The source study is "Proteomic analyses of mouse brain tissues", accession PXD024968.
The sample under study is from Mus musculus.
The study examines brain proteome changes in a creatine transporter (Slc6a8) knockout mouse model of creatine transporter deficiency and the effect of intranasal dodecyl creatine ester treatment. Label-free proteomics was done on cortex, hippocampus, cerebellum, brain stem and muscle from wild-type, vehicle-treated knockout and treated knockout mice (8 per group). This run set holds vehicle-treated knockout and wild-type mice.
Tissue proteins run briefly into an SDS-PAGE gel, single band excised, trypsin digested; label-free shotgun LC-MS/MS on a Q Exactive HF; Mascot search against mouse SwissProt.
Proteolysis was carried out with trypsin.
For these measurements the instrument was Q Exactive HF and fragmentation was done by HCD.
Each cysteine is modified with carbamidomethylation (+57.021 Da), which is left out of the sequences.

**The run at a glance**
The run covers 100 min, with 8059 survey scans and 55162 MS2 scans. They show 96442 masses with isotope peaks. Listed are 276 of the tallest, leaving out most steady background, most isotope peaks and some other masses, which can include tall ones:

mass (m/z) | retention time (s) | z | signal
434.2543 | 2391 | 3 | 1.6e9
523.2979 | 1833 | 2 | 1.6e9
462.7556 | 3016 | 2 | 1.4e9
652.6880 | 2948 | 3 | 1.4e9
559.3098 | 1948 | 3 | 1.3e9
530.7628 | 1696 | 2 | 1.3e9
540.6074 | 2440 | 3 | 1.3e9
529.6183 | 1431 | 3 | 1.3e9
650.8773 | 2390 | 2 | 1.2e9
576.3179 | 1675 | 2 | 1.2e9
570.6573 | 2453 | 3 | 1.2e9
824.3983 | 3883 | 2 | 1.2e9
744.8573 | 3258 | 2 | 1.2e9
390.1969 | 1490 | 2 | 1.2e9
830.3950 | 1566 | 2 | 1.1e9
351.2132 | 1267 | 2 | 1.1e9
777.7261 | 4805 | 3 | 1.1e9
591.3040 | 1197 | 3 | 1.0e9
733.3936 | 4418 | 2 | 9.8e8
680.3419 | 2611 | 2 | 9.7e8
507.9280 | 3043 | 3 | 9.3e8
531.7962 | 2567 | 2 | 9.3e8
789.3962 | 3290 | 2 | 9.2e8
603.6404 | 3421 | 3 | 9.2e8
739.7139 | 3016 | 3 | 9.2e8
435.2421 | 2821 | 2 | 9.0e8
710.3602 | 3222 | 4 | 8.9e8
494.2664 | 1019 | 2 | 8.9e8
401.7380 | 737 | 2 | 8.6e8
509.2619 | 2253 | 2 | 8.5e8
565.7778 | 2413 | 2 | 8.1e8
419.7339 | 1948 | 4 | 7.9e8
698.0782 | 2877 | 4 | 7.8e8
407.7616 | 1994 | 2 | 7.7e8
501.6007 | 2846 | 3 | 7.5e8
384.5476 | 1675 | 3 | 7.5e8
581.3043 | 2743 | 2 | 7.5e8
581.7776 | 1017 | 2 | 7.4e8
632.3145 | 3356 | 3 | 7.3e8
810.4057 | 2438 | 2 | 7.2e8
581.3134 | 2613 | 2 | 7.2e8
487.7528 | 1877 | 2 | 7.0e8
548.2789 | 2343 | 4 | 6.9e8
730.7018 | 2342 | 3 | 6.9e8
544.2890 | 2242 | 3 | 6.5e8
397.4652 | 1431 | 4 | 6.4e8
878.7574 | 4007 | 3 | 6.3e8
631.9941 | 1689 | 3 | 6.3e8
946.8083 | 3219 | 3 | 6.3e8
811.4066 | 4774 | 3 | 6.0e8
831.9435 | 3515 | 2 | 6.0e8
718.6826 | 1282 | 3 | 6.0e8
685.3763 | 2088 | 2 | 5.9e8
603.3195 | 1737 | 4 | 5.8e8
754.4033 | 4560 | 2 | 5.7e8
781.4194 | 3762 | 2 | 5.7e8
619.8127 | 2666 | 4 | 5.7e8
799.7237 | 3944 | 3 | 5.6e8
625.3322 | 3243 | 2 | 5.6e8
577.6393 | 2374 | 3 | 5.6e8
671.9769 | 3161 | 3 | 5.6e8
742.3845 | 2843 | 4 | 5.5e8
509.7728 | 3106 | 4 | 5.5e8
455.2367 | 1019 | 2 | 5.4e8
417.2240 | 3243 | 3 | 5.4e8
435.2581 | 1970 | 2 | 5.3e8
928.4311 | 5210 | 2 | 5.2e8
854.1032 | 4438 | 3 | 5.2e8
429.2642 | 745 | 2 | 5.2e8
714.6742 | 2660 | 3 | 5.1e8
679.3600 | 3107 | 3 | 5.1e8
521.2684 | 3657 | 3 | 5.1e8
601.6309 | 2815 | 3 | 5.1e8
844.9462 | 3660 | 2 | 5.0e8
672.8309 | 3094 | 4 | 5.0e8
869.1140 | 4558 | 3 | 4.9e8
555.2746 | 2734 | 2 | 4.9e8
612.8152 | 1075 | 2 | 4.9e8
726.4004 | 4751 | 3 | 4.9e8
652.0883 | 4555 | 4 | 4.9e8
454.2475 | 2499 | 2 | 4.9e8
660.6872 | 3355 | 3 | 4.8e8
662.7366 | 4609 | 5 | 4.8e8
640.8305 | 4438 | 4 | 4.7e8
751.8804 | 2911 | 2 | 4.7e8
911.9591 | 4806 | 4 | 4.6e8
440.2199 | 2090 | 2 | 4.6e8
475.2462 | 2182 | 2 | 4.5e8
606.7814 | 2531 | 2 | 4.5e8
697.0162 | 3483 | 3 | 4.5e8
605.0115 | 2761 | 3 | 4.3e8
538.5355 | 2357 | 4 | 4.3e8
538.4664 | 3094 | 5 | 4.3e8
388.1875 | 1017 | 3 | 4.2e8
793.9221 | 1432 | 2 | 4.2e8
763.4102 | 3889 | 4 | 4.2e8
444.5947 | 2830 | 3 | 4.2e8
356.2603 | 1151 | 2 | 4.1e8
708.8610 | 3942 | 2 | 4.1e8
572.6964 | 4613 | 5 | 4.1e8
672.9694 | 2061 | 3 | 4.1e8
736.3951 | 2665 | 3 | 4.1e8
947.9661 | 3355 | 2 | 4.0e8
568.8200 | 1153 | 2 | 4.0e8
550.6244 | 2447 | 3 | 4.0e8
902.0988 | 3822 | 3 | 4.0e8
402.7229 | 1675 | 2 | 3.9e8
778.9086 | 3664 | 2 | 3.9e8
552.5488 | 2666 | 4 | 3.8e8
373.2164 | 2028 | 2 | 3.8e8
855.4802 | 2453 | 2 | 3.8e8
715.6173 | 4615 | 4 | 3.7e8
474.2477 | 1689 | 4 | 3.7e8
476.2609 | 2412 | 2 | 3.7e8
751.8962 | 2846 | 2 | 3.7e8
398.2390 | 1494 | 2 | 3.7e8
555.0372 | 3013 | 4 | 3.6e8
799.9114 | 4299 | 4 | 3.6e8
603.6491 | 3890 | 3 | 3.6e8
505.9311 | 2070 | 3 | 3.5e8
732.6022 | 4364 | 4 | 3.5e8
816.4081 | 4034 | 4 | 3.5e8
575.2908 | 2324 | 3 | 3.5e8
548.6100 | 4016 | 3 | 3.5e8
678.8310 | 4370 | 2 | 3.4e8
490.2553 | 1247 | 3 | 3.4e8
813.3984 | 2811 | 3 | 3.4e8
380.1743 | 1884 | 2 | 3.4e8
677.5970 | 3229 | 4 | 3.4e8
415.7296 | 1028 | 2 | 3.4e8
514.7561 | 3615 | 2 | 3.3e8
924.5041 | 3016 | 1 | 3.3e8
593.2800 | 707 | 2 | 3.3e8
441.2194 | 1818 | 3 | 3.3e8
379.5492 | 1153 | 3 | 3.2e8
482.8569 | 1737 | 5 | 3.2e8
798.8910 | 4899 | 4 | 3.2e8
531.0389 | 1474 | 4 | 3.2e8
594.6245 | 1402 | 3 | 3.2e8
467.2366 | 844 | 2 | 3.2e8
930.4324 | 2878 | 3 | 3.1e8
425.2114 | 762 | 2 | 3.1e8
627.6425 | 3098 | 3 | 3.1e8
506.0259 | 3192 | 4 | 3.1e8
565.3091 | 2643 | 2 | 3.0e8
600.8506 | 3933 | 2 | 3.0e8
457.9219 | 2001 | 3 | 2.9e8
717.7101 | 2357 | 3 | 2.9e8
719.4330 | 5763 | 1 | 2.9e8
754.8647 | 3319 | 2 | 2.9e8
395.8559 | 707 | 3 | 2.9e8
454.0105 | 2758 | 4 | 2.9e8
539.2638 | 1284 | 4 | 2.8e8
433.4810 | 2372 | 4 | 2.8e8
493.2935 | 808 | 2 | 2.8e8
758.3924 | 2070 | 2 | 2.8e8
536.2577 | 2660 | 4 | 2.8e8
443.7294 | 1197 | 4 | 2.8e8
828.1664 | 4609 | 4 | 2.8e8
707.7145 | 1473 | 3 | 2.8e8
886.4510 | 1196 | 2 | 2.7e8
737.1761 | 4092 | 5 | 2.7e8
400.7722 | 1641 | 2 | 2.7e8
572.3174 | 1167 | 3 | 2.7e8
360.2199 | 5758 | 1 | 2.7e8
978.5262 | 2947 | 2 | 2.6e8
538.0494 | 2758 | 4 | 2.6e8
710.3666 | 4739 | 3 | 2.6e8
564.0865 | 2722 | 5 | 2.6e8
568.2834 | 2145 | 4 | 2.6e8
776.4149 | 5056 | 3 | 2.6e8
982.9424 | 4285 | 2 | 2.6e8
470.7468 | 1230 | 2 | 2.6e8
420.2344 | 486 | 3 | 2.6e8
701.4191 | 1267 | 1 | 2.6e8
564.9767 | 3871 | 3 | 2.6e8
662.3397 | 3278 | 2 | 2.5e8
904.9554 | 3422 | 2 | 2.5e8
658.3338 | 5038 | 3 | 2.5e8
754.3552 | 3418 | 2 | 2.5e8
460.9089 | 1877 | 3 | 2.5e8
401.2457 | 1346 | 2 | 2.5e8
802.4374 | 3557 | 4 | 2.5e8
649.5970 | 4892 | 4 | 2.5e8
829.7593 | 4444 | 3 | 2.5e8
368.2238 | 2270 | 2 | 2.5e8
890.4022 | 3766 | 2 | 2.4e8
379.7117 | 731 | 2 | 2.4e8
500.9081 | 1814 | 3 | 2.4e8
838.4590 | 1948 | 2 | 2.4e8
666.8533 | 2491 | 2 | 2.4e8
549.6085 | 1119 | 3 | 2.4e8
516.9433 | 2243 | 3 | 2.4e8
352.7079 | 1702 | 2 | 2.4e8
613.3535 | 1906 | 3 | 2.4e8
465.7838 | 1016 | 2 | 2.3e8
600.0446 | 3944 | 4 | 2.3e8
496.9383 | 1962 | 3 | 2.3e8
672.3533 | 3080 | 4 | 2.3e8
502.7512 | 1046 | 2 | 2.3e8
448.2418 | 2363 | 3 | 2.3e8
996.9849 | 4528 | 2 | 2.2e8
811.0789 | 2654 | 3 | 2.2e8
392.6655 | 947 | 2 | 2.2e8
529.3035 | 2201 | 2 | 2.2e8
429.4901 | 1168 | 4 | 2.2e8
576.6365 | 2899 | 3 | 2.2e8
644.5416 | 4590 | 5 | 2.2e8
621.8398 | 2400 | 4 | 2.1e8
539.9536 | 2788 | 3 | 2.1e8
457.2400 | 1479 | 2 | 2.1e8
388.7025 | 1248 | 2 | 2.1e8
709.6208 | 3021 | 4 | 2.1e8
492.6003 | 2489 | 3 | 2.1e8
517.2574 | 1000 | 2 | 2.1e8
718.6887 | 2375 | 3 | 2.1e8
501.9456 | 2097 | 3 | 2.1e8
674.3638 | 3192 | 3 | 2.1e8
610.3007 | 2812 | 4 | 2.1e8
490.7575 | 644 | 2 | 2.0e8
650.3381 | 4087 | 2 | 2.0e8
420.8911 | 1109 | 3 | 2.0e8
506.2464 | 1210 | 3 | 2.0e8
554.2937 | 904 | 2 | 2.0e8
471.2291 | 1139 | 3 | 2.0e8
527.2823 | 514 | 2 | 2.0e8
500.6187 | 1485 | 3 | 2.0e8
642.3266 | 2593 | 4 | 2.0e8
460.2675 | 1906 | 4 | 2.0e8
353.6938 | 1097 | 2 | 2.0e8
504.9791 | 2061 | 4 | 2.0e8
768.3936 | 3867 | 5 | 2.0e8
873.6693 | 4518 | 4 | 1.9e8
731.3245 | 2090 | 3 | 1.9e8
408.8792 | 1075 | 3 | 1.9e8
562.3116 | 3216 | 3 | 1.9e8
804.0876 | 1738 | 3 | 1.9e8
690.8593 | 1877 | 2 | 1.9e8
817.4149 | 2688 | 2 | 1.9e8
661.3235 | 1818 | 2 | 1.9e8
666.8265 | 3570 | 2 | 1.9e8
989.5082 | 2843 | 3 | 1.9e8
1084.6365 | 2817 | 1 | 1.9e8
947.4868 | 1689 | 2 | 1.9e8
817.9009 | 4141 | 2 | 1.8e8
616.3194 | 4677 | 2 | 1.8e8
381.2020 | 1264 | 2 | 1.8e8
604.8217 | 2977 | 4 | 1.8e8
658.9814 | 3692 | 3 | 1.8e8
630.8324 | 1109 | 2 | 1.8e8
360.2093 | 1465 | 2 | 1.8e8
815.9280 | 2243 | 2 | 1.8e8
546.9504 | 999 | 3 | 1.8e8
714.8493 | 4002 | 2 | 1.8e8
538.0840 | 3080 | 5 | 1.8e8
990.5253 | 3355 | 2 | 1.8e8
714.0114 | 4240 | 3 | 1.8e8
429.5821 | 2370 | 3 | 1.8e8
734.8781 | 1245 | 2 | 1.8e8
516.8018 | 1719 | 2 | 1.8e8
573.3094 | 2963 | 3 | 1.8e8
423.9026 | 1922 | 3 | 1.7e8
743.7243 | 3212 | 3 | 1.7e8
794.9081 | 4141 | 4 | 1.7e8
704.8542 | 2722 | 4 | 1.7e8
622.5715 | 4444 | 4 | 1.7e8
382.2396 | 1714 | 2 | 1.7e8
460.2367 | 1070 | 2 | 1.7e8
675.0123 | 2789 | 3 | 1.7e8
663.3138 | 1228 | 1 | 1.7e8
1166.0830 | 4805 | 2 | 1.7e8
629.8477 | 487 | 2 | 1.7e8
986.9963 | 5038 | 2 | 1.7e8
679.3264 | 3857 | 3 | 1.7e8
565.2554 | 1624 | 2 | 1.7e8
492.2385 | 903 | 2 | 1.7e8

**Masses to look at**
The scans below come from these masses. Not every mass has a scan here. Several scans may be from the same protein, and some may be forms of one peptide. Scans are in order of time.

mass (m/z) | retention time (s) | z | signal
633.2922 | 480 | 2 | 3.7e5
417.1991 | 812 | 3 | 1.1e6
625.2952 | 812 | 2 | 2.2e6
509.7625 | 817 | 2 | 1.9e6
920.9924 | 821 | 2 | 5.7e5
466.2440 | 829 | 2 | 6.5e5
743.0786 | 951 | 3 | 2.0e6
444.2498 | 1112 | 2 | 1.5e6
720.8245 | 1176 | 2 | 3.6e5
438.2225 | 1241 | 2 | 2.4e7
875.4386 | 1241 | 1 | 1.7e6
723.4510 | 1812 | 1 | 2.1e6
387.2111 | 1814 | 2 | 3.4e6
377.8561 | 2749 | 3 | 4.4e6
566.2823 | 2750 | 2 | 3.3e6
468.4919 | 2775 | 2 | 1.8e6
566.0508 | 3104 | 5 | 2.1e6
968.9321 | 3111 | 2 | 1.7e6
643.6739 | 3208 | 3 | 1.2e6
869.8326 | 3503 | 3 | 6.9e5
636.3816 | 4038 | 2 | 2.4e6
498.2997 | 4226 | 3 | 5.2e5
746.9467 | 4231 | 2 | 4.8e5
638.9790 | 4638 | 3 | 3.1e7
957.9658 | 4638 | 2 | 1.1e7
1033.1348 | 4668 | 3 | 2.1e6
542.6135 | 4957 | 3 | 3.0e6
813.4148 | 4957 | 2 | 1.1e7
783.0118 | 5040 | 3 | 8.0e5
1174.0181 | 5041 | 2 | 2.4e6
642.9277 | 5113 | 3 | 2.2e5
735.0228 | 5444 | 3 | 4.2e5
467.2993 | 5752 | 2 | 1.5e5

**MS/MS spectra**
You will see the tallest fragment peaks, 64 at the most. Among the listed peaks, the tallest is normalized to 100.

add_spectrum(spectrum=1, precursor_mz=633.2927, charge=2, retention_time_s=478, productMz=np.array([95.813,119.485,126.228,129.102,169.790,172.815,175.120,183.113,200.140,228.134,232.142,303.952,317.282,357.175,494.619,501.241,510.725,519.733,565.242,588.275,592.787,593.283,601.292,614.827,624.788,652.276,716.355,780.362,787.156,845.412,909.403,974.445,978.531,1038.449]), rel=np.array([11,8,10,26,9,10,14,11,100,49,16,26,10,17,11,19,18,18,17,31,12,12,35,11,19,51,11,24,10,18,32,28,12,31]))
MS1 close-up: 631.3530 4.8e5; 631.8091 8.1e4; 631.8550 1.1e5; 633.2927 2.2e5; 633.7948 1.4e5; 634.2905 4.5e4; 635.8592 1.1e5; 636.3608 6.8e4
Annotated peaks: 175.120 is y1 +R, 232.142 is y2 +G, 565.242 is y5 +GM(ox)E, 652.276 is y6 +S, 780.362 is y7 +K, 909.403 is y8 +E, 1038.449 is y9 +E, 519.733 is y9++, 228.134 is b2 +NI, 357.175 is b3 +E, 501.241 is y5-CH4SO, 588.275 is y6-CH4SO, 845.412 is y8-CH4SO, 510.725 is y9-H2O++, 200.140 is a2, 601.292 is p-CH4SO++, 624.788 is p-NH3++
Sequence: NIEEKSGM(ox)EGR, 0.99

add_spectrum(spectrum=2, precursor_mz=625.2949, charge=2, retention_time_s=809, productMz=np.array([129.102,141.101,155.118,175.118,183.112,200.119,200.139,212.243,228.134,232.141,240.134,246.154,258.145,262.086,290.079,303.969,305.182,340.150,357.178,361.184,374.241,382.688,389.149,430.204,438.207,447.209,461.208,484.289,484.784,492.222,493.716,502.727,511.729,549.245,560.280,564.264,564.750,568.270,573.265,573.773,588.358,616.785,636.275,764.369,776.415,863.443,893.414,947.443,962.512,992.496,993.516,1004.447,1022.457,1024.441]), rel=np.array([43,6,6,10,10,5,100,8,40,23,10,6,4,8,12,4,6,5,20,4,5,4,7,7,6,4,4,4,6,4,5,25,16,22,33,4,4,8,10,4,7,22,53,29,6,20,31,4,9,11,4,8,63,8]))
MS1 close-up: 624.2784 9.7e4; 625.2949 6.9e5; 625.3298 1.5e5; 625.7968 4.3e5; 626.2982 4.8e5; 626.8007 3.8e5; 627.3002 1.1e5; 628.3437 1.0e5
Against scan 1, the neutral mass is about 16.00 Da lighter. The peaks in common include scan 1's b2, b3, y1 and y2. Moved by the same mass: that scan's y5 to 549.245, y6 to 636.275, y7 to 764.369, y8 to 893.414, y9 to 1022.457.
Annotated peaks: 175.118 is y1 +R, 232.141 is y2 +G, 361.184 is y3 +E, 492.222 is y4 +M, 549.245 is y5 +G, 636.275 is y6 +S, 764.369 is y7 +K, 382.688 is y7++, 893.414 is y8 +E, 447.209 is y8++, 1022.457 is y9 +E, 511.729 is y9++, 568.270 is y10++ +I, 228.134 is b2 +NI, 357.178 is b3 +E, 438.207 is y8-H2O++, 1004.447 is y9-H2O, 502.727 is y9-H2O++, 340.150 is b3-NH3, 200.139 is a2, 616.785 is p-NH3++, 240.134 is int(EK-H2O), 258.145 is int(EK)
Sequence: NIEEKSGMEGR, 0.99

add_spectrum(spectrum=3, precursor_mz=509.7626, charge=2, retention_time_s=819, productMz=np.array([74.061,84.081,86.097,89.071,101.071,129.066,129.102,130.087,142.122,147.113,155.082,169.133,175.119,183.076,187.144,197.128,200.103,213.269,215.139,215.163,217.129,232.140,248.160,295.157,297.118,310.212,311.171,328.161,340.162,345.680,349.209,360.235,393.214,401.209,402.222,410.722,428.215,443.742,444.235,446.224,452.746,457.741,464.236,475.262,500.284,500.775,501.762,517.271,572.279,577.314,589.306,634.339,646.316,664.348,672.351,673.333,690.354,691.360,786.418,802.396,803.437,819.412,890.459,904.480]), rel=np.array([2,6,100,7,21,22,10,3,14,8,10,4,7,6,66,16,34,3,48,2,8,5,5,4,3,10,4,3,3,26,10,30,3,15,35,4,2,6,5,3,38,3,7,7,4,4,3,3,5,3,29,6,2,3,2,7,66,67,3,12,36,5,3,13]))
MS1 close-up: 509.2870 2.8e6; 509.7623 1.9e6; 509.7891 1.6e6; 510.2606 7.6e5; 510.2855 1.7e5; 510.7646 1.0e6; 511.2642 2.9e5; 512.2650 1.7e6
Annotated peaks: 147.113 is y1 +K, 248.160 is y2 +T, 349.209 is y3 +T, 464.236 is y4 +D, 577.314 is y5 +L, 634.339 is y6 +G, 691.360 is y7 +G, 819.412 is y8 +Q, 890.459 is y9 +A, 129.066 is b2 +GA, 200.103 is b3 +A, 328.161 is b4 +Q, 129.102 is y1-H2O, 130.087 is y1-NH3, 446.224 is y4-H2O, 802.396 is y8-NH3, 401.209 is y8-H2O++, 101.071 is a2, 74.061 is immonium T, 84.081 is immonium K-NH3, 86.097 is immonium L/I
Sequence: GAAQGGLDTTK, 0.99

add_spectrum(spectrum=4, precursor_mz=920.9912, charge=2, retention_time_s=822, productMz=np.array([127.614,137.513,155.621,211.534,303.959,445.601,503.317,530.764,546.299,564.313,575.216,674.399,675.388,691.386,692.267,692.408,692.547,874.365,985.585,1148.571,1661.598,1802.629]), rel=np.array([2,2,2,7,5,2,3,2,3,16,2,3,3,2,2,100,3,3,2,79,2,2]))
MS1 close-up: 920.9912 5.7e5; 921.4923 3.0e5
Annotated peaks: no ion series assigned
Sequence: no confident match

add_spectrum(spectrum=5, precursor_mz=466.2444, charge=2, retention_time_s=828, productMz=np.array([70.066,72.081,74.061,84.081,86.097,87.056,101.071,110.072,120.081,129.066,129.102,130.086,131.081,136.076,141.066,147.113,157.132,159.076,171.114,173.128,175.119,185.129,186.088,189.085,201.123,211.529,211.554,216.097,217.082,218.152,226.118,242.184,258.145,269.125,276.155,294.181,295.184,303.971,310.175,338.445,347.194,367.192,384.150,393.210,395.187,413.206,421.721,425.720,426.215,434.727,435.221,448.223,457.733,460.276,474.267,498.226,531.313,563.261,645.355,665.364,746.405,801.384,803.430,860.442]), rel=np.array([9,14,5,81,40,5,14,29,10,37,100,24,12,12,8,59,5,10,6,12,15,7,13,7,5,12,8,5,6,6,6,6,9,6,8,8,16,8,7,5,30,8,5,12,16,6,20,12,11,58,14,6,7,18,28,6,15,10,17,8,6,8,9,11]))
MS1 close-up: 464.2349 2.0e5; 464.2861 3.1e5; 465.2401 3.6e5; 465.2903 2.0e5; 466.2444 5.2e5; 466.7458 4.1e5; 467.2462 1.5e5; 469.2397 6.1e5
Annotated peaks: 147.113 is y1 +K, 276.155 is y2 +E, 347.194 is y3 +A, 460.276 is y4 +L, 531.313 is y5 +A, 645.355 is y6 +N, 746.405 is y7 +T, 803.430 is y8 +G, 860.442 is y9 +G, 129.066 is b2 +AG, 186.088 is b3 +G, 129.102 is y1-H2O, 130.086 is y1-NH3, 258.145 is y2-H2O, 393.210 is y8-H2O++, 421.721 is y9-H2O++, 269.125 is b4-H2O, 384.150 is b5-NH3, 101.071 is a2, 457.733 is p-NH3++, 216.097 is int(GGT), 74.061 is immonium T, 84.081 is immonium K-NH3, 86.097 is immonium L/I, 87.056 is immonium N
Sequence: AGGTNALAEK, 0.99

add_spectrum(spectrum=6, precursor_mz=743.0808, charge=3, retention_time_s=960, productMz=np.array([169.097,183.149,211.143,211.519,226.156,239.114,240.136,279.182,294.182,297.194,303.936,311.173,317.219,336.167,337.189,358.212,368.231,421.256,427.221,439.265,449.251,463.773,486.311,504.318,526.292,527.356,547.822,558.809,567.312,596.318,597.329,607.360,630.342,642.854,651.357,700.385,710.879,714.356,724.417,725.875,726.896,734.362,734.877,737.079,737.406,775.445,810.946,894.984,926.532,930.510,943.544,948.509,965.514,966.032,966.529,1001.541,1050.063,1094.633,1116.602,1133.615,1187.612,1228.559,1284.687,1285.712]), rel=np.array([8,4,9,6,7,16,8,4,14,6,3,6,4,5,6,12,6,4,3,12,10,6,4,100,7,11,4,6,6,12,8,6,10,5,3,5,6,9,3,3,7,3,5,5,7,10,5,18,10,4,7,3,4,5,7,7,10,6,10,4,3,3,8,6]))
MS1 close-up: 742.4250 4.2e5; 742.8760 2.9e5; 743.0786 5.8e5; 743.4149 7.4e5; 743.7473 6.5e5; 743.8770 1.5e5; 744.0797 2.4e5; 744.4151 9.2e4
Annotated peaks: no ion series assigned
Sequence: no confident match

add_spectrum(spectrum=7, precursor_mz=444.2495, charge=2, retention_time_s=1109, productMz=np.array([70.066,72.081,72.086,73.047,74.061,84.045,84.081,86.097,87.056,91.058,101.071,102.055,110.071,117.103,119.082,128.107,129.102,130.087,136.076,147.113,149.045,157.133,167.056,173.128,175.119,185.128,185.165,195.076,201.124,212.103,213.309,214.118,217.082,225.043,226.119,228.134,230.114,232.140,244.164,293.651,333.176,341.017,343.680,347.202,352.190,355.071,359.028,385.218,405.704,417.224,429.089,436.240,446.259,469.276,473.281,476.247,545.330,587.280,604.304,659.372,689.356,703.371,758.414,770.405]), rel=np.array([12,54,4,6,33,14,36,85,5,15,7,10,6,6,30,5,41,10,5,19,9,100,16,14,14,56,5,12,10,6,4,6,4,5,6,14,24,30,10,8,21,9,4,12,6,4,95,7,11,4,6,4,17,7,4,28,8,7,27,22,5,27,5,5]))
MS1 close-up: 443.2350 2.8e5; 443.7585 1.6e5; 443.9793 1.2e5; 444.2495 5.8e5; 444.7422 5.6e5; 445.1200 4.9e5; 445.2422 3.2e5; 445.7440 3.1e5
Annotated peaks: 175.119 is y1 +R, 347.202 is y3 +AT, 476.247 is y4 +E, 604.304 is y5 +Q, 703.371 is y6 +V, 352.190 is y6++, 185.128 is b2 +AI, 230.114 is y4-NH3++, 587.280 is y5-NH3, 293.651 is y5-H2O++, 343.680 is y6-NH3++, 157.133 is a2, 228.134 is int(VQ), 72.081 is immonium V, 74.061 is immonium T, 84.045 is immonium E-H2O, 86.097 is immonium L/I, 101.071 is immonium Q, 102.055 is immonium E
Sequence: AIVQEATR, 0.99

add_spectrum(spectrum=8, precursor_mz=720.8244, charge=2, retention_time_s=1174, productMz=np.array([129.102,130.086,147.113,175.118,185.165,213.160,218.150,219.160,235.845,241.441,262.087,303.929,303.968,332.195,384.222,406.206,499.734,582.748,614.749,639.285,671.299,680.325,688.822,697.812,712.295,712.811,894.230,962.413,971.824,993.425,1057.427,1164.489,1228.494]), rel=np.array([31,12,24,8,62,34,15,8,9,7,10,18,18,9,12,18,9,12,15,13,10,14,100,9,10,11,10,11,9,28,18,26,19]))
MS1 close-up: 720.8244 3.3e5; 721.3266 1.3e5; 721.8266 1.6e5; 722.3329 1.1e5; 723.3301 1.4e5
Annotated peaks: 147.113 is y1 +K, 218.150 is y2 +A, 332.195 is y3 +N, 1057.427 is y9, 1228.494 is y11 +GN, 614.749 is y11++, 671.299 is y12++ +L, 213.160 is b2 +VL, 384.222 is b4 +GN, 962.413 is b9, 129.102 is y1-H2O, 130.086 is y1-NH3, 993.425 is y9-CH4SO, 1164.489 is y11-CH4SO, 582.748 is y11-CH4SO++, 185.165 is a2, 688.822 is p-CH4SO++
Sequence: VLGNPSNEEM(ox)NAK with a sodium ion in place of a proton (+21.982 Da) (unlocalised), 0.75 or VLGNP(ox)SNEEMNAK with a sodium ion in place of a proton (+21.982 Da); the site is not settled, 0.10
The doubt is over which residue is modified.

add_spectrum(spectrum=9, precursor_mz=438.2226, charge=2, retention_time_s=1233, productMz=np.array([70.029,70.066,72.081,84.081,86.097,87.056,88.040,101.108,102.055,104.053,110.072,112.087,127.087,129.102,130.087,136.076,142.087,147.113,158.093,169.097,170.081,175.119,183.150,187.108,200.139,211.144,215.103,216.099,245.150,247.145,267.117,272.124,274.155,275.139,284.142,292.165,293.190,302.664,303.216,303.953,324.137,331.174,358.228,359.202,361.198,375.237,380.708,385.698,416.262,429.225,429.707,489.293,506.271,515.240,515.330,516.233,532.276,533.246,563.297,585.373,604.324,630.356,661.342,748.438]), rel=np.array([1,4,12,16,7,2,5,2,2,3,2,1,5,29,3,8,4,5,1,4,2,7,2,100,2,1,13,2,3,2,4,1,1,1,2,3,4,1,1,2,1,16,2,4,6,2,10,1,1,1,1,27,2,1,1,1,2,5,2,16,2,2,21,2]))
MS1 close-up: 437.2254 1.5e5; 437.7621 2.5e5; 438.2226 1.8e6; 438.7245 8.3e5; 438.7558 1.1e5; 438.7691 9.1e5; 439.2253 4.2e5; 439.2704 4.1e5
Annotated peaks: 147.113 is y1 +K, 303.216 is y2 +R, 489.293 is y3 +W, 604.324 is y4 +D, 302.664 is y4++, 661.342 is y5 +G, 331.174 is y5++, 380.708 is y6++ +V, 215.103 is b2 +DV, 272.124 is b3 +G, 129.102 is y1-H2O, 130.087 is y1-NH3, 88.040 is a1, 187.108 is a2, 429.707 is p-NH3++, 515.240 is int(GDWR), 72.081 is immonium V, 84.081 is immonium K-NH3, 101.108 is immonium K, 112.087 is immonium R-NH3
Sequence: DVGDWRK, 0.99

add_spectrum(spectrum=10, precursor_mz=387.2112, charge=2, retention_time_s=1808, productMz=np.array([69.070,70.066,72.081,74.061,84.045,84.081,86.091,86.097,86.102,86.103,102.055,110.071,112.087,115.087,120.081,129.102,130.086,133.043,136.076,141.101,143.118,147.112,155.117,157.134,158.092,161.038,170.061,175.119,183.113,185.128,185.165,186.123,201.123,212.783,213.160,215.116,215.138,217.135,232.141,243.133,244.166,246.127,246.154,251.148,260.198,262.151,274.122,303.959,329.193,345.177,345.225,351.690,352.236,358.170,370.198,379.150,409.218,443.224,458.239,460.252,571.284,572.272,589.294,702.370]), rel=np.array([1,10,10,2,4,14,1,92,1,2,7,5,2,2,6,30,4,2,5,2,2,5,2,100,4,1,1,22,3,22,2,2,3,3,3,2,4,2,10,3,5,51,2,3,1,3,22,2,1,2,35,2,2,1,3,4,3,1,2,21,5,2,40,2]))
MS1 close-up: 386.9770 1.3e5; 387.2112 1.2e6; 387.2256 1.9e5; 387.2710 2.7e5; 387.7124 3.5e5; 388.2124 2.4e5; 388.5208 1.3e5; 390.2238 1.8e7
Annotated peaks: 175.119 is y1 +R, 232.141 is y2 +G, 345.225 is y3 +L, 460.252 is y4 +D, 589.294 is y5 +E, 351.690 is y6++ +L, 185.128 is b2 +AL, 158.092 is y1-NH3, 215.116 is y2-NH3, 443.224 is y4-NH3, 571.284 is y5-H2O, 572.272 is y5-NH3, 157.134 is a2, 215.138 is int(LE-CO), 243.133 is int(LE), 84.045 is immonium E-H2O, 86.097 is immonium L/I, 102.055 is immonium E, 112.087 is immonium R-NH3
Sequence: ALEDLGR, 0.99

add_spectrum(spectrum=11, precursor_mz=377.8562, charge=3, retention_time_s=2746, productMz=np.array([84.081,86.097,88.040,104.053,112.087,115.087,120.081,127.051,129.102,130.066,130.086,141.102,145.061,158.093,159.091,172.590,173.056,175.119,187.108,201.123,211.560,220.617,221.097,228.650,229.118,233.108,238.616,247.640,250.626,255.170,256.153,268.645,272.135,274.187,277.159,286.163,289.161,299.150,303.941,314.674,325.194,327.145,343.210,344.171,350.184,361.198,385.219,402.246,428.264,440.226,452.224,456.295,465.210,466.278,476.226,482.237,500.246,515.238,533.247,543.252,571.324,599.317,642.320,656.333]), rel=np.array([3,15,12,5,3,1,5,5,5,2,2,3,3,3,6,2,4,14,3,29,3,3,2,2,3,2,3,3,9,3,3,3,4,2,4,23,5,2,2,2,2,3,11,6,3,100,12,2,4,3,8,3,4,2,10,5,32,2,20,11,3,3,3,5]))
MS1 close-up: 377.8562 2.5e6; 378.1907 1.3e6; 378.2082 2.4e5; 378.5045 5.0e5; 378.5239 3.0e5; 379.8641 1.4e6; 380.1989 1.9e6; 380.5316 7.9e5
Annotated peaks: 175.119 is y1 +R, 361.198 is y2 +W, 476.226 is y3 +D, 238.616 is y3++, 533.247 is y4 +G, 452.224 is y7++ +RDV, 229.118 is b2 +DL, 385.219 is b3 +R, 500.246 is b4 +D, 250.626 is b4++, 599.317 is b5 +V, 656.333 is b6 +G, 158.093 is y1-NH3, 344.171 is y2-NH3, 172.590 is y2-NH3++, 515.238 is y4-H2O, 482.237 is b4-H2O, 88.040 is a1, 201.123 is a2, 571.324 is a5, 145.061 is int(GD-CO), 173.056 is int(GD), 272.135 is int(RD), 86.097 is immonium L/I, 112.087 is immonium R-NH3, 159.091 is immonium W
Sequence: DLRDVGDWR, 0.99

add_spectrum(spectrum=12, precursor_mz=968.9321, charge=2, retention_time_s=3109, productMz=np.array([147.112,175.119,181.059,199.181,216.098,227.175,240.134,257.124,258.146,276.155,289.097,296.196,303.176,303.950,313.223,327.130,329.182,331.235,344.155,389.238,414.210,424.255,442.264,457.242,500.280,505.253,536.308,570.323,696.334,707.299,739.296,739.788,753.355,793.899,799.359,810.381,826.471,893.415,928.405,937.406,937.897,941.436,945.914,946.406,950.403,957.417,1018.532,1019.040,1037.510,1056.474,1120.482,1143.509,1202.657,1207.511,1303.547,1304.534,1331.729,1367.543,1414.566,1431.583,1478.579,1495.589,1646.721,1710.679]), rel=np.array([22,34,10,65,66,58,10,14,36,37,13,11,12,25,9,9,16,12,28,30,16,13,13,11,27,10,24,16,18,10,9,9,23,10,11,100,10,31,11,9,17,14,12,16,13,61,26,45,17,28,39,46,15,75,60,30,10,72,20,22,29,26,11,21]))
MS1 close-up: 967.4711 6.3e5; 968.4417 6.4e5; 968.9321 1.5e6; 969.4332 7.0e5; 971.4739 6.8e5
Annotated peaks: 147.112 is y1 +K, 276.155 is y2 +E, 389.238 is y3 +L, 536.308 is y4 +F, 696.334 is y5 +C, 753.355 is y6 +G, 810.381 is y7 +G, 957.417 is y8 +M(ox), 1120.482 is y9 +Y, 1207.511 is y10 +S, 1367.543 is y11 +C, 1495.589 is y12 +Q, 1710.679 is y14 +SQ, 227.175 is b2 +LL, 442.264 is b4 +SQ, 570.323 is b5 +Q, 258.146 is y2-H2O, 893.415 is y8-CH4SO, 1056.474 is y9-CH4SO, 1143.509 is y10-CH4SO, 1303.547 is y11-CH4SO, 1478.579 is y12-NH3, 739.296 is y12-H2O++, 739.788 is y12-NH3++, 296.196 is b3-H2O, 424.255 is b4-H2O, 199.181 is a2, 216.098 is int(SQ), 257.124 is int(QQ), 289.097 is int(QC), 329.182 is int(LSQ), 344.155 is int(SQQ), 457.242 is int(LSQQ)
Sequence: LLSQQCSYM(ox)GGCFLEK, 0.99

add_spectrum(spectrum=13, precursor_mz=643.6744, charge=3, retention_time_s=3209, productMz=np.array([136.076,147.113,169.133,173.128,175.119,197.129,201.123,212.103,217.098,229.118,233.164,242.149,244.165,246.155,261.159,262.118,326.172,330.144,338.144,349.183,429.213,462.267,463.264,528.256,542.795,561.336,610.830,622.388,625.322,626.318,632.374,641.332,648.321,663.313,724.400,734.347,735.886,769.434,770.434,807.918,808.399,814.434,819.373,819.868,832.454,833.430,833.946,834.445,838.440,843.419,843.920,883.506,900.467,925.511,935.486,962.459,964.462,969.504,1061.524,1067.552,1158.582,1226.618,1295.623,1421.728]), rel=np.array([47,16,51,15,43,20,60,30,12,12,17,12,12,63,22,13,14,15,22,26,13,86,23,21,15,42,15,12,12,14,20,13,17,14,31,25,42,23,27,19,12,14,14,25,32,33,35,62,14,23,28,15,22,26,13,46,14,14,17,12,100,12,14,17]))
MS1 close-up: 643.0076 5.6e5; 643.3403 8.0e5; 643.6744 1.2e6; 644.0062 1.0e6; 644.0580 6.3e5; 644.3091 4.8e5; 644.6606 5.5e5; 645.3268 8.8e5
Annotated peaks: 175.119 is y1 +R, 663.313 is y5, 734.347 is y6 +A, 962.459 is y8 +EV, 1061.524 is y9 +V, 1158.582 is y10 +P, 1295.623 is y11 +H, 648.321 is y11++, 843.419 is y15++, 632.374 is b6, 769.434 is b7 +H, 326.172 is int(PVE), 625.322 is int(PVEVAE), 136.076 is immonium Y, 770.434 is b7 M+1, 843.920 is y15++ M+1
Sequence: KLAYGVHPVEVAEEVMR picked at isotope +2, 0.99

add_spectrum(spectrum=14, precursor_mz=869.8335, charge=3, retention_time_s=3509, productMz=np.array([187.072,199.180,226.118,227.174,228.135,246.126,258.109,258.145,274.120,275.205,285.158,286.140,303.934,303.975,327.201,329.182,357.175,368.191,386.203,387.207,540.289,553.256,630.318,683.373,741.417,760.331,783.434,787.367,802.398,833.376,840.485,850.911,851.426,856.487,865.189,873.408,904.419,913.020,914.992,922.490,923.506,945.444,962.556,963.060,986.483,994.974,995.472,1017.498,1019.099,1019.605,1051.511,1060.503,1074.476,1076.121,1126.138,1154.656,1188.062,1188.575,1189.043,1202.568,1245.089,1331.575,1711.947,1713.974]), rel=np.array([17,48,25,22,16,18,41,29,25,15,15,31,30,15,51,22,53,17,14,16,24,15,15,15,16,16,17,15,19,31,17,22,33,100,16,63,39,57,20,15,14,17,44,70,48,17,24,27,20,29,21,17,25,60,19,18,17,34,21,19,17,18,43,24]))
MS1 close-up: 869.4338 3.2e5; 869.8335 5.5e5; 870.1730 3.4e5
Annotated peaks: no ion series assigned
Sequence: none found

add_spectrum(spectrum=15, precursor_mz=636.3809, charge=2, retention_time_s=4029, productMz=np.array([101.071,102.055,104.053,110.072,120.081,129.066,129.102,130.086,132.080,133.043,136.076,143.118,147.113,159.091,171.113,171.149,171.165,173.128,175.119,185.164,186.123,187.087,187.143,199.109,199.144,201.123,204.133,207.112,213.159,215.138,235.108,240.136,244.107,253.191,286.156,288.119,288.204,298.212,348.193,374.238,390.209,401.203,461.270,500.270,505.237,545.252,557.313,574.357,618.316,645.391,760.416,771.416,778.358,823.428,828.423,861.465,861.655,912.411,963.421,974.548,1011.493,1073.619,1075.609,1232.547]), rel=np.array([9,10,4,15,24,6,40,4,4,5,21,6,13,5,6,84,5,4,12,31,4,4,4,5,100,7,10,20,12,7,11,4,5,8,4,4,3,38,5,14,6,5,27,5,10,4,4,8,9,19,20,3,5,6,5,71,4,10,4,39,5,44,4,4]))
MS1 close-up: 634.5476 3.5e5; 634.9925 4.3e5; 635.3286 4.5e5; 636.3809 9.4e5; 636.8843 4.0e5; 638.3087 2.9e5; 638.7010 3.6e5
Annotated peaks: 147.113 is y1 +K, 204.133 is y2 +G, 374.238 is y4 +GL, 461.270 is y5 +S, 574.357 is y6 +I, 645.391 is y7 +A, 760.416 is y8 +D, 861.465 is y9 +T, 974.548 is y10 +I, 1073.619 is y11 +V, 199.144 is b2 +VV, 298.212 is b3 +V, 129.102 is y1-H2O, 130.086 is y1-NH3, 186.123 is y2-H2O, 171.149 is a2, 143.118 is int(GL-CO), 171.113 is int(GL), 173.128 is int(IS-CO), 185.164 is int(VI-CO), 187.143 is int(IT-CO), 201.123 is int(IS), 213.159 is int(VI), 215.138 is int(IT), 288.119 is int(TDA), 401.203 is int(ITDA)
Sequence: VVVITDAISGLGK, 0.99

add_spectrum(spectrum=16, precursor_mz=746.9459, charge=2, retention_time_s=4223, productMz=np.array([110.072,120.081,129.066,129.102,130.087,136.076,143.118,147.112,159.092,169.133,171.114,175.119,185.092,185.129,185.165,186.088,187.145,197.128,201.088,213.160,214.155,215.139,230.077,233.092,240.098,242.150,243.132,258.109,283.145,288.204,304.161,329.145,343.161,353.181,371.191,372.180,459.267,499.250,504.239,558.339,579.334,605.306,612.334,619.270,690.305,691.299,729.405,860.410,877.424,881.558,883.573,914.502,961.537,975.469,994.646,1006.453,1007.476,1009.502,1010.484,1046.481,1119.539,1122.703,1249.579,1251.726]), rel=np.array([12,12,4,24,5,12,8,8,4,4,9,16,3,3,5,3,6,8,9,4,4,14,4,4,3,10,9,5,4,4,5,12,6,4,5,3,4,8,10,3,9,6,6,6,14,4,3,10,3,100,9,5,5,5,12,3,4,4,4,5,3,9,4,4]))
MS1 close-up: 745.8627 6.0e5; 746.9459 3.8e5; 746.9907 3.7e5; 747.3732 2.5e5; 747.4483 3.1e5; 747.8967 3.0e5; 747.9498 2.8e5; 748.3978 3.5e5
Annotated peaks: 175.119 is y1 +R, 459.267 is y4 +QGV, 558.339 is y5 +V, 881.558 is y8 +PLL, 994.646 is y9 +I, 1122.703 is y10 +Q, 1251.726 is y11 +E, 171.114 is b2 +AV, 242.150 is b3 +A, 371.191 is b4 +E, 499.250 is b5 +Q, 612.334 is b6 +I, 353.181 is b4-H2O, 143.118 is a2, 214.155 is a3, 329.145 is int(AEQ)
Sequence: AVAEQIPLLVQGVR, 0.99

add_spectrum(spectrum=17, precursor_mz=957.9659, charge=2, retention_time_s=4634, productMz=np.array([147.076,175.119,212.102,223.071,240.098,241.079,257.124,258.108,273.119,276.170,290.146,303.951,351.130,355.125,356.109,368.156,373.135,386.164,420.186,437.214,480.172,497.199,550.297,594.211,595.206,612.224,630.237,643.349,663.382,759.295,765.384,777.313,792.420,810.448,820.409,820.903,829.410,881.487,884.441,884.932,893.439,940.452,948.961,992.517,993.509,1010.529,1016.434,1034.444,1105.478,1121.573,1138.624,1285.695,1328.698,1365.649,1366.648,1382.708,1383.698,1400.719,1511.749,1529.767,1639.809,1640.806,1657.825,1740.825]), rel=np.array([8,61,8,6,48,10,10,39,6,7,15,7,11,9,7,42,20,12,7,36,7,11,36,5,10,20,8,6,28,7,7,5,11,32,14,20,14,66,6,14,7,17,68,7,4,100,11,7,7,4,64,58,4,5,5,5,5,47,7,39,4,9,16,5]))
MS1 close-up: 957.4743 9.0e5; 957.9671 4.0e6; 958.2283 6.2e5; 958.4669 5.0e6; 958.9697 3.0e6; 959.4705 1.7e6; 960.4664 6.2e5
Annotated peaks: 175.119 is y1 +R, 290.146 is y2 +D, 437.214 is y3 +F, 550.297 is y4 +L, 663.382 is y5 +L, 810.448 is y6 +F, 881.487 is y7 +A, 1010.529 is y8 +E, 1138.624 is y9 +K, 1285.695 is y10 +F, 643.349 is y10++, 1400.719 is y11 +D, 1529.767 is y12 +E, 765.384 is y12++, 1657.825 is y13 +Q, 829.410 is y13++, 893.439 is y14++ +Q, 258.108 is b2 +EQ, 386.164 is b3 +Q, 630.237 is b5 +ED, 1034.444 is b8 +FKE, 1105.478 is b9 +A, 1740.825 is b14, 273.119 is y2-NH3, 420.186 is y3-NH3, 992.517 is y8-H2O, 993.509 is y8-NH3, 1382.708 is y11-H2O, 1383.698 is y11-NH3, 1511.749 is y12-H2O, 1639.809 is y13-H2O, 1640.806 is y13-NH3, 820.409 is y13-H2O++, 820.903 is y13-NH3++, 884.441 is y14-H2O++, 884.932 is y14-NH3++, 240.098 is b2-H2O, 241.079 is b2-NH3, 368.156 is b3-H2O, 497.199 is b4-H2O, 612.224 is b5-H2O, 759.295 is b6-H2O, 1016.434 is b8-H2O, 948.961 is p-H2O++, 257.124 is int(QQ), 276.170 is int(FK), 355.125 is int(QED-H2O), 373.135 is int(QED)
Sequence: EQQEDFKEAFLLFDR, 0.99

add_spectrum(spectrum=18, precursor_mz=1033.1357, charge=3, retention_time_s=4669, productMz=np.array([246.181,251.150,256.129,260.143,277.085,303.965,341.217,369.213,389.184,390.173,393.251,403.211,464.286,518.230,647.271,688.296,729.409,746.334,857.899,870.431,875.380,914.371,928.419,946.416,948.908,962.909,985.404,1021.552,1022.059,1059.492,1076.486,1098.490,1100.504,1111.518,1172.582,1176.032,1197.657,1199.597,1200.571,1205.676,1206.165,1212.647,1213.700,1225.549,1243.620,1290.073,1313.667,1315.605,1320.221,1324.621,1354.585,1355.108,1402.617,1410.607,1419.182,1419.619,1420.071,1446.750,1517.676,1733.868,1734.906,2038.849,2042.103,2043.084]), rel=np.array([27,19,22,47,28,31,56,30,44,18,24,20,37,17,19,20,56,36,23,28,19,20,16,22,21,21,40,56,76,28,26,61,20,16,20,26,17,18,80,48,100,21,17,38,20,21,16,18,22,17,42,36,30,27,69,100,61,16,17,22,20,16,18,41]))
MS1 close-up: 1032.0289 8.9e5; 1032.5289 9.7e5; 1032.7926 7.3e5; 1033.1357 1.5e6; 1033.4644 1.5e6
Annotated peaks: 246.181 is y2 +VK, 393.251 is y3 +F, 464.286 is y4 +A, 870.431 is y7 +NYE, 1200.571 is y10 +GCI, 2038.849 is y18, 1076.486 is y19++ +L, 1355.108 is y24++, 1419.619 is y25++ +E, 260.143 is b2 +MK, 389.184 is b3 +E, 518.230 is b4 +E, 647.271 is b5 +E, 746.334 is b6 +V, 875.380 is b7 +E, 946.416 is b8 +A, 1059.492 is b9 +L, 1172.582 is b10 +L, 1243.620 is b11 +A, 1410.607 is y25-H2O++, 928.419 is b8-H2O
Sequence: MKEEEVEALLAGQEDSNGCINYEAFVK + an aluminium ion in place of three protons (+23.958 Da) (site open), 0.90

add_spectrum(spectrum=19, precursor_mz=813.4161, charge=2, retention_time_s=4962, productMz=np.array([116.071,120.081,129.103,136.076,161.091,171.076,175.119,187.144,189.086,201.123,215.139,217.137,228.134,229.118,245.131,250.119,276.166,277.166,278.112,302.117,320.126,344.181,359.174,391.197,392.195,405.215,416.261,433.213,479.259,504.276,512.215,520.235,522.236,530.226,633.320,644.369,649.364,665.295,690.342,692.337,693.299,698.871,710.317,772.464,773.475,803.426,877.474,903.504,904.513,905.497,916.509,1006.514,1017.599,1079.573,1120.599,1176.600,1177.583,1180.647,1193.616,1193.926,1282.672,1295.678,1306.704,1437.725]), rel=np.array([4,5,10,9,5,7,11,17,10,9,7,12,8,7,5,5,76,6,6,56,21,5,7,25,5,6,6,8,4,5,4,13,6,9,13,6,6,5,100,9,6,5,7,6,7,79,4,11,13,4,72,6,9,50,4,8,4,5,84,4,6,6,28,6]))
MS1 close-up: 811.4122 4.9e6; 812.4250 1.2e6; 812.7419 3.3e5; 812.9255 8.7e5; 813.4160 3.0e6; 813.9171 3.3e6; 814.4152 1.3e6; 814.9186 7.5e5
Annotated peaks: 175.119 is y1 +R, 276.166 is y2 +T, 391.197 is y3 +D, 520.235 is y4 +E, 633.320 is y5 +L, 690.342 is y6 +G, 803.426 is y7 +L, 916.509 is y8 +L, 1079.573 is y9 +Y, 1193.616 is y10 +N, 1306.704 is y11 +I, 189.086 is b2 +ST, 320.126 is b3 +M, 433.213 is b4 +I, 710.317 is b6 +NY, 171.076 is b2-H2O, 302.117 is b3-H2O, 530.226 is b5-NH3, 161.091 is a2, 405.215 is a4, 217.137 is int(MI-CO), 228.134 is int(IN), 245.131 is int(MI), 250.119 is int(NY-CO), 278.112 is int(NY), 359.174 is int(MIN), 522.236 is int(MINY), 136.076 is immonium Y
Sequence: STMINYLLGLEDTR, 0.99

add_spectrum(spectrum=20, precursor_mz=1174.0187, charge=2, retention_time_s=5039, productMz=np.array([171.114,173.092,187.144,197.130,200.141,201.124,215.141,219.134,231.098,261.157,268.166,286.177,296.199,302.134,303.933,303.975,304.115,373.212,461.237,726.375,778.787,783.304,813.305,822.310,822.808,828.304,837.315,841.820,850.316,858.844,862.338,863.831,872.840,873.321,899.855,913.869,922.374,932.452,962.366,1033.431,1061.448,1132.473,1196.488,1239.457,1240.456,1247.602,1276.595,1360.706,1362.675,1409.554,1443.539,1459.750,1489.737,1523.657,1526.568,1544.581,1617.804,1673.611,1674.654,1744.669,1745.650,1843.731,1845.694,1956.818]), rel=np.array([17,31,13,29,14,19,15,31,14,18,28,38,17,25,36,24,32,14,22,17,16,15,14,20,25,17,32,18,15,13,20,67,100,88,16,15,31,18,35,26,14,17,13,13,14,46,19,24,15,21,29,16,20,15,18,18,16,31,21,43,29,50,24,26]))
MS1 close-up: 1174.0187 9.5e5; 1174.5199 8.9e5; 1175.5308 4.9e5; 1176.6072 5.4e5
Annotated peaks: 219.134 is y2 +LS, 304.115 is b3 +TSD, 783.304 is b8, 1443.539 is b13, 1544.581 is b14 +T, 1673.611 is b15 +E, 837.315 is b15++, 1744.669 is b16 +A, 872.840 is b16++, 1843.731 is b17 +V, 922.374 is b17++, 1956.818 is b18 +I, 201.124 is y2-H2O, 373.212 is y4-H2O, 1526.568 is b14-H2O, 828.304 is b15-H2O++, 863.831 is b16-H2O++, 268.166 is int(ITA-H2O), 286.177 is int(ITA), 302.134 is int(TEA)
Sequence: TSDMGGYATCHDFTEAVITALS, 0.90

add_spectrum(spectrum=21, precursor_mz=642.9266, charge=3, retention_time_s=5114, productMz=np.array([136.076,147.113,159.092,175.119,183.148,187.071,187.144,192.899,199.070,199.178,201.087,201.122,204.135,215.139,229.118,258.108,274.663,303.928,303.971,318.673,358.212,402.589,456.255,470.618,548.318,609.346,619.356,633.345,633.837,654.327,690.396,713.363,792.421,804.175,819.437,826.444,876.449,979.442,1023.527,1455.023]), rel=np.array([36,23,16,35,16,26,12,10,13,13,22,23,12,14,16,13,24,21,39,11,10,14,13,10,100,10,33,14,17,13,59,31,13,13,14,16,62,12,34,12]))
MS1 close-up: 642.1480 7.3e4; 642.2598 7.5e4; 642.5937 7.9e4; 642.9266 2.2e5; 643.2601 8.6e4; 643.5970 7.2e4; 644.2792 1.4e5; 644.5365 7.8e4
Annotated peaks: no ion series assigned
Sequence: unidentified

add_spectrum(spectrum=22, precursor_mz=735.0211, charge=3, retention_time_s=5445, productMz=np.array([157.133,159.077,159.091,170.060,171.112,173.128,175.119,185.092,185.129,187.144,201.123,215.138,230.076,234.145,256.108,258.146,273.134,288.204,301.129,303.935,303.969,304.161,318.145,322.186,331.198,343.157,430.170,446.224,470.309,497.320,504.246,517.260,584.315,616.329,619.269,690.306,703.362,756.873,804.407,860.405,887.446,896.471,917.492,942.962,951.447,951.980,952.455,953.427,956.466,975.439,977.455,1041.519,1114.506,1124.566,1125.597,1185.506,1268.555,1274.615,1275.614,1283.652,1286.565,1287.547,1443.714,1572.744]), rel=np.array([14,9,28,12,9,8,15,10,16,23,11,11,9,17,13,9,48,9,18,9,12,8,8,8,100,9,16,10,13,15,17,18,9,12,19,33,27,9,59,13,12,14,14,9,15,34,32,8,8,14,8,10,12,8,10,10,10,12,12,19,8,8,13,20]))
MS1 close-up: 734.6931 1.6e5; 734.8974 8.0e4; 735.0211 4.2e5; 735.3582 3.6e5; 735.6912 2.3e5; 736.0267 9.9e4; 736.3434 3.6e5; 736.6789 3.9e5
Annotated peaks: 234.145 is y2 +SK, 331.198 is y3 +P, 446.224 is y4 +D, 517.260 is y5 +A, 616.329 is y6 +V, 703.362 is y7 +S, 804.407 is y8 +T, 917.492 is y9 +L, 887.446 is y17++, 301.129 is b2 +NW, 430.170 is b3 +E, 1185.506 is b10, 1286.565 is b11 +T, 942.962 is y18-H2O++, 1268.555 is b11-H2O, 273.134 is a2, 171.112 is int(GL), 173.128 is int(SL-CO), 185.092 is int(PS), 187.144 is int(TL-CO), 201.123 is int(SL), 215.138 is int(TL), 258.146 is int(SVA), 159.091 is immonium W
Sequence: NWEGLESLYATLTSVADPSK plus a sodium ion in place of a proton (+21.982 Da), site not determined, 0.90

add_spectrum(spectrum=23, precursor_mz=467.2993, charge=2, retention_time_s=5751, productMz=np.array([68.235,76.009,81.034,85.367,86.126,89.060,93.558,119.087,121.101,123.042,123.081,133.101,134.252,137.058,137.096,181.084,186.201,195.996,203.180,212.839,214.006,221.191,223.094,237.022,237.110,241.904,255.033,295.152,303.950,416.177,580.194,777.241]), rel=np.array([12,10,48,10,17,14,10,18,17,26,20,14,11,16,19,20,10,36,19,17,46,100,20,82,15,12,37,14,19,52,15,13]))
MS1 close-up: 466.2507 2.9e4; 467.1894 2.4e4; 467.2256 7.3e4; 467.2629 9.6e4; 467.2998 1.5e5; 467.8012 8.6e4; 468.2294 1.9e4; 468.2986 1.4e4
Annotated peaks: no ion series assigned
Sequence: none found

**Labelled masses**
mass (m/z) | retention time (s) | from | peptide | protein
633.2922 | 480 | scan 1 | NIEEKSGM(ox)EGR | Tnni2
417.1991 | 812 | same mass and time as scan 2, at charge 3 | NIEEKSGMEGR | Tnni2
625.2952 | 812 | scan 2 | NIEEKSGMEGR | Tnni2
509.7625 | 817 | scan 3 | GAAQGGLDTTK | Plin4
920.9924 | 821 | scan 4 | unlabelled | -
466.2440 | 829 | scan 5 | AGGTNALAEK | Mylk2
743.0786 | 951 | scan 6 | unlabelled | -
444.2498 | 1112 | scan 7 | AIVQEATR | Aldh4a1
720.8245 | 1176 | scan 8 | VLGNPSNEEM(ox)NAK with a sodium ion in place of a proton (+21.982 Da); the site is not settled (site uncertain) | Myl1
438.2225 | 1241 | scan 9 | DVGDWRK | Tnni2
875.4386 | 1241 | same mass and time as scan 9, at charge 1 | DVGDWRK | Tnni2
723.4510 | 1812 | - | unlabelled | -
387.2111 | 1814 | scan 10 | ALEDLGR | Acsl1
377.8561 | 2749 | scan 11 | DLRDVGDWR | Tnni2
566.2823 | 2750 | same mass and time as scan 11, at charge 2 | DLRDVGDWR | Tnni2
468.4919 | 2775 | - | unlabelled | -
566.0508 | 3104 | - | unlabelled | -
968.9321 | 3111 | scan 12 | LLSQQCSYM(ox)GGCFLEK | Srl
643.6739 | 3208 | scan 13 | KLAYGVHPVEVAEEVMR picked at isotope +2 | Dhrs7c
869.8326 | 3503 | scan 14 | unlabelled | -
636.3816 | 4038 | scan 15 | VVVITDAISGLGK | Dhrs7c
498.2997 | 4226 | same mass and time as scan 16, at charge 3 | AVAEQIPLLVQGVR | Tln1
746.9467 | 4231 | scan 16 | AVAEQIPLLVQGVR | Tln1
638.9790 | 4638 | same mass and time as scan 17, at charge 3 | EQQEDFKEAFLLFDR | Myl1
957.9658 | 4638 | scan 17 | EQQEDFKEAFLLFDR | Myl1
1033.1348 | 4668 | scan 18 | MKEEEVEALLAGQEDSNGCINYEAFVK + an aluminium ion in place of three protons (+23.958 Da) (site open) | Myl1
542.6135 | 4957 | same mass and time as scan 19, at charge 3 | STMINYLLGLEDTR | Srl
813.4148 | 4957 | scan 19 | STMINYLLGLEDTR | Srl
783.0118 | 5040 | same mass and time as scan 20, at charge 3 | TSDMGGYATCHDFTEAVITALS | Idh3b
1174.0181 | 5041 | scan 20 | TSDMGGYATCHDFTEAVITALS | Idh3b
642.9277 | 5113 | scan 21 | unlabelled | -
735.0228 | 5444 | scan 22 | NWEGLESLYATLTSVADPSK with a sodium ion in place of a proton (+21.982 Da) (unlocalised) | Dhrs7c
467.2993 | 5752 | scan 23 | unlabelled | -

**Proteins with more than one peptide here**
- Scans 1, 2, 9 and 11: 3 peptides of Troponin I, fast skeletal muscle (Tnni2, P13412). These scans cover residues 154-174 of its 182 residues.
- Scans 8, 17 and 18: 3 peptides of Myosin light chain 1/3, skeletal muscle isoform (Myl1, P05977). These scans cover residues 44-58, 88-100 and 157-183 of its 188 residues.
- Scans 12 and 19: 2 peptides of Sarcalumenin (Srl, Q7TQ48). These scans cover residues 106-119 and 414-429 of its 472 residues.
- Scans 13, 15 and 22: 3 peptides of Dehydrogenase/reductase SDR family member 7C (Dhrs7c, Q8CHS7). These scans cover residues 39-51, 70-89 and 247-263 of its 311 residues.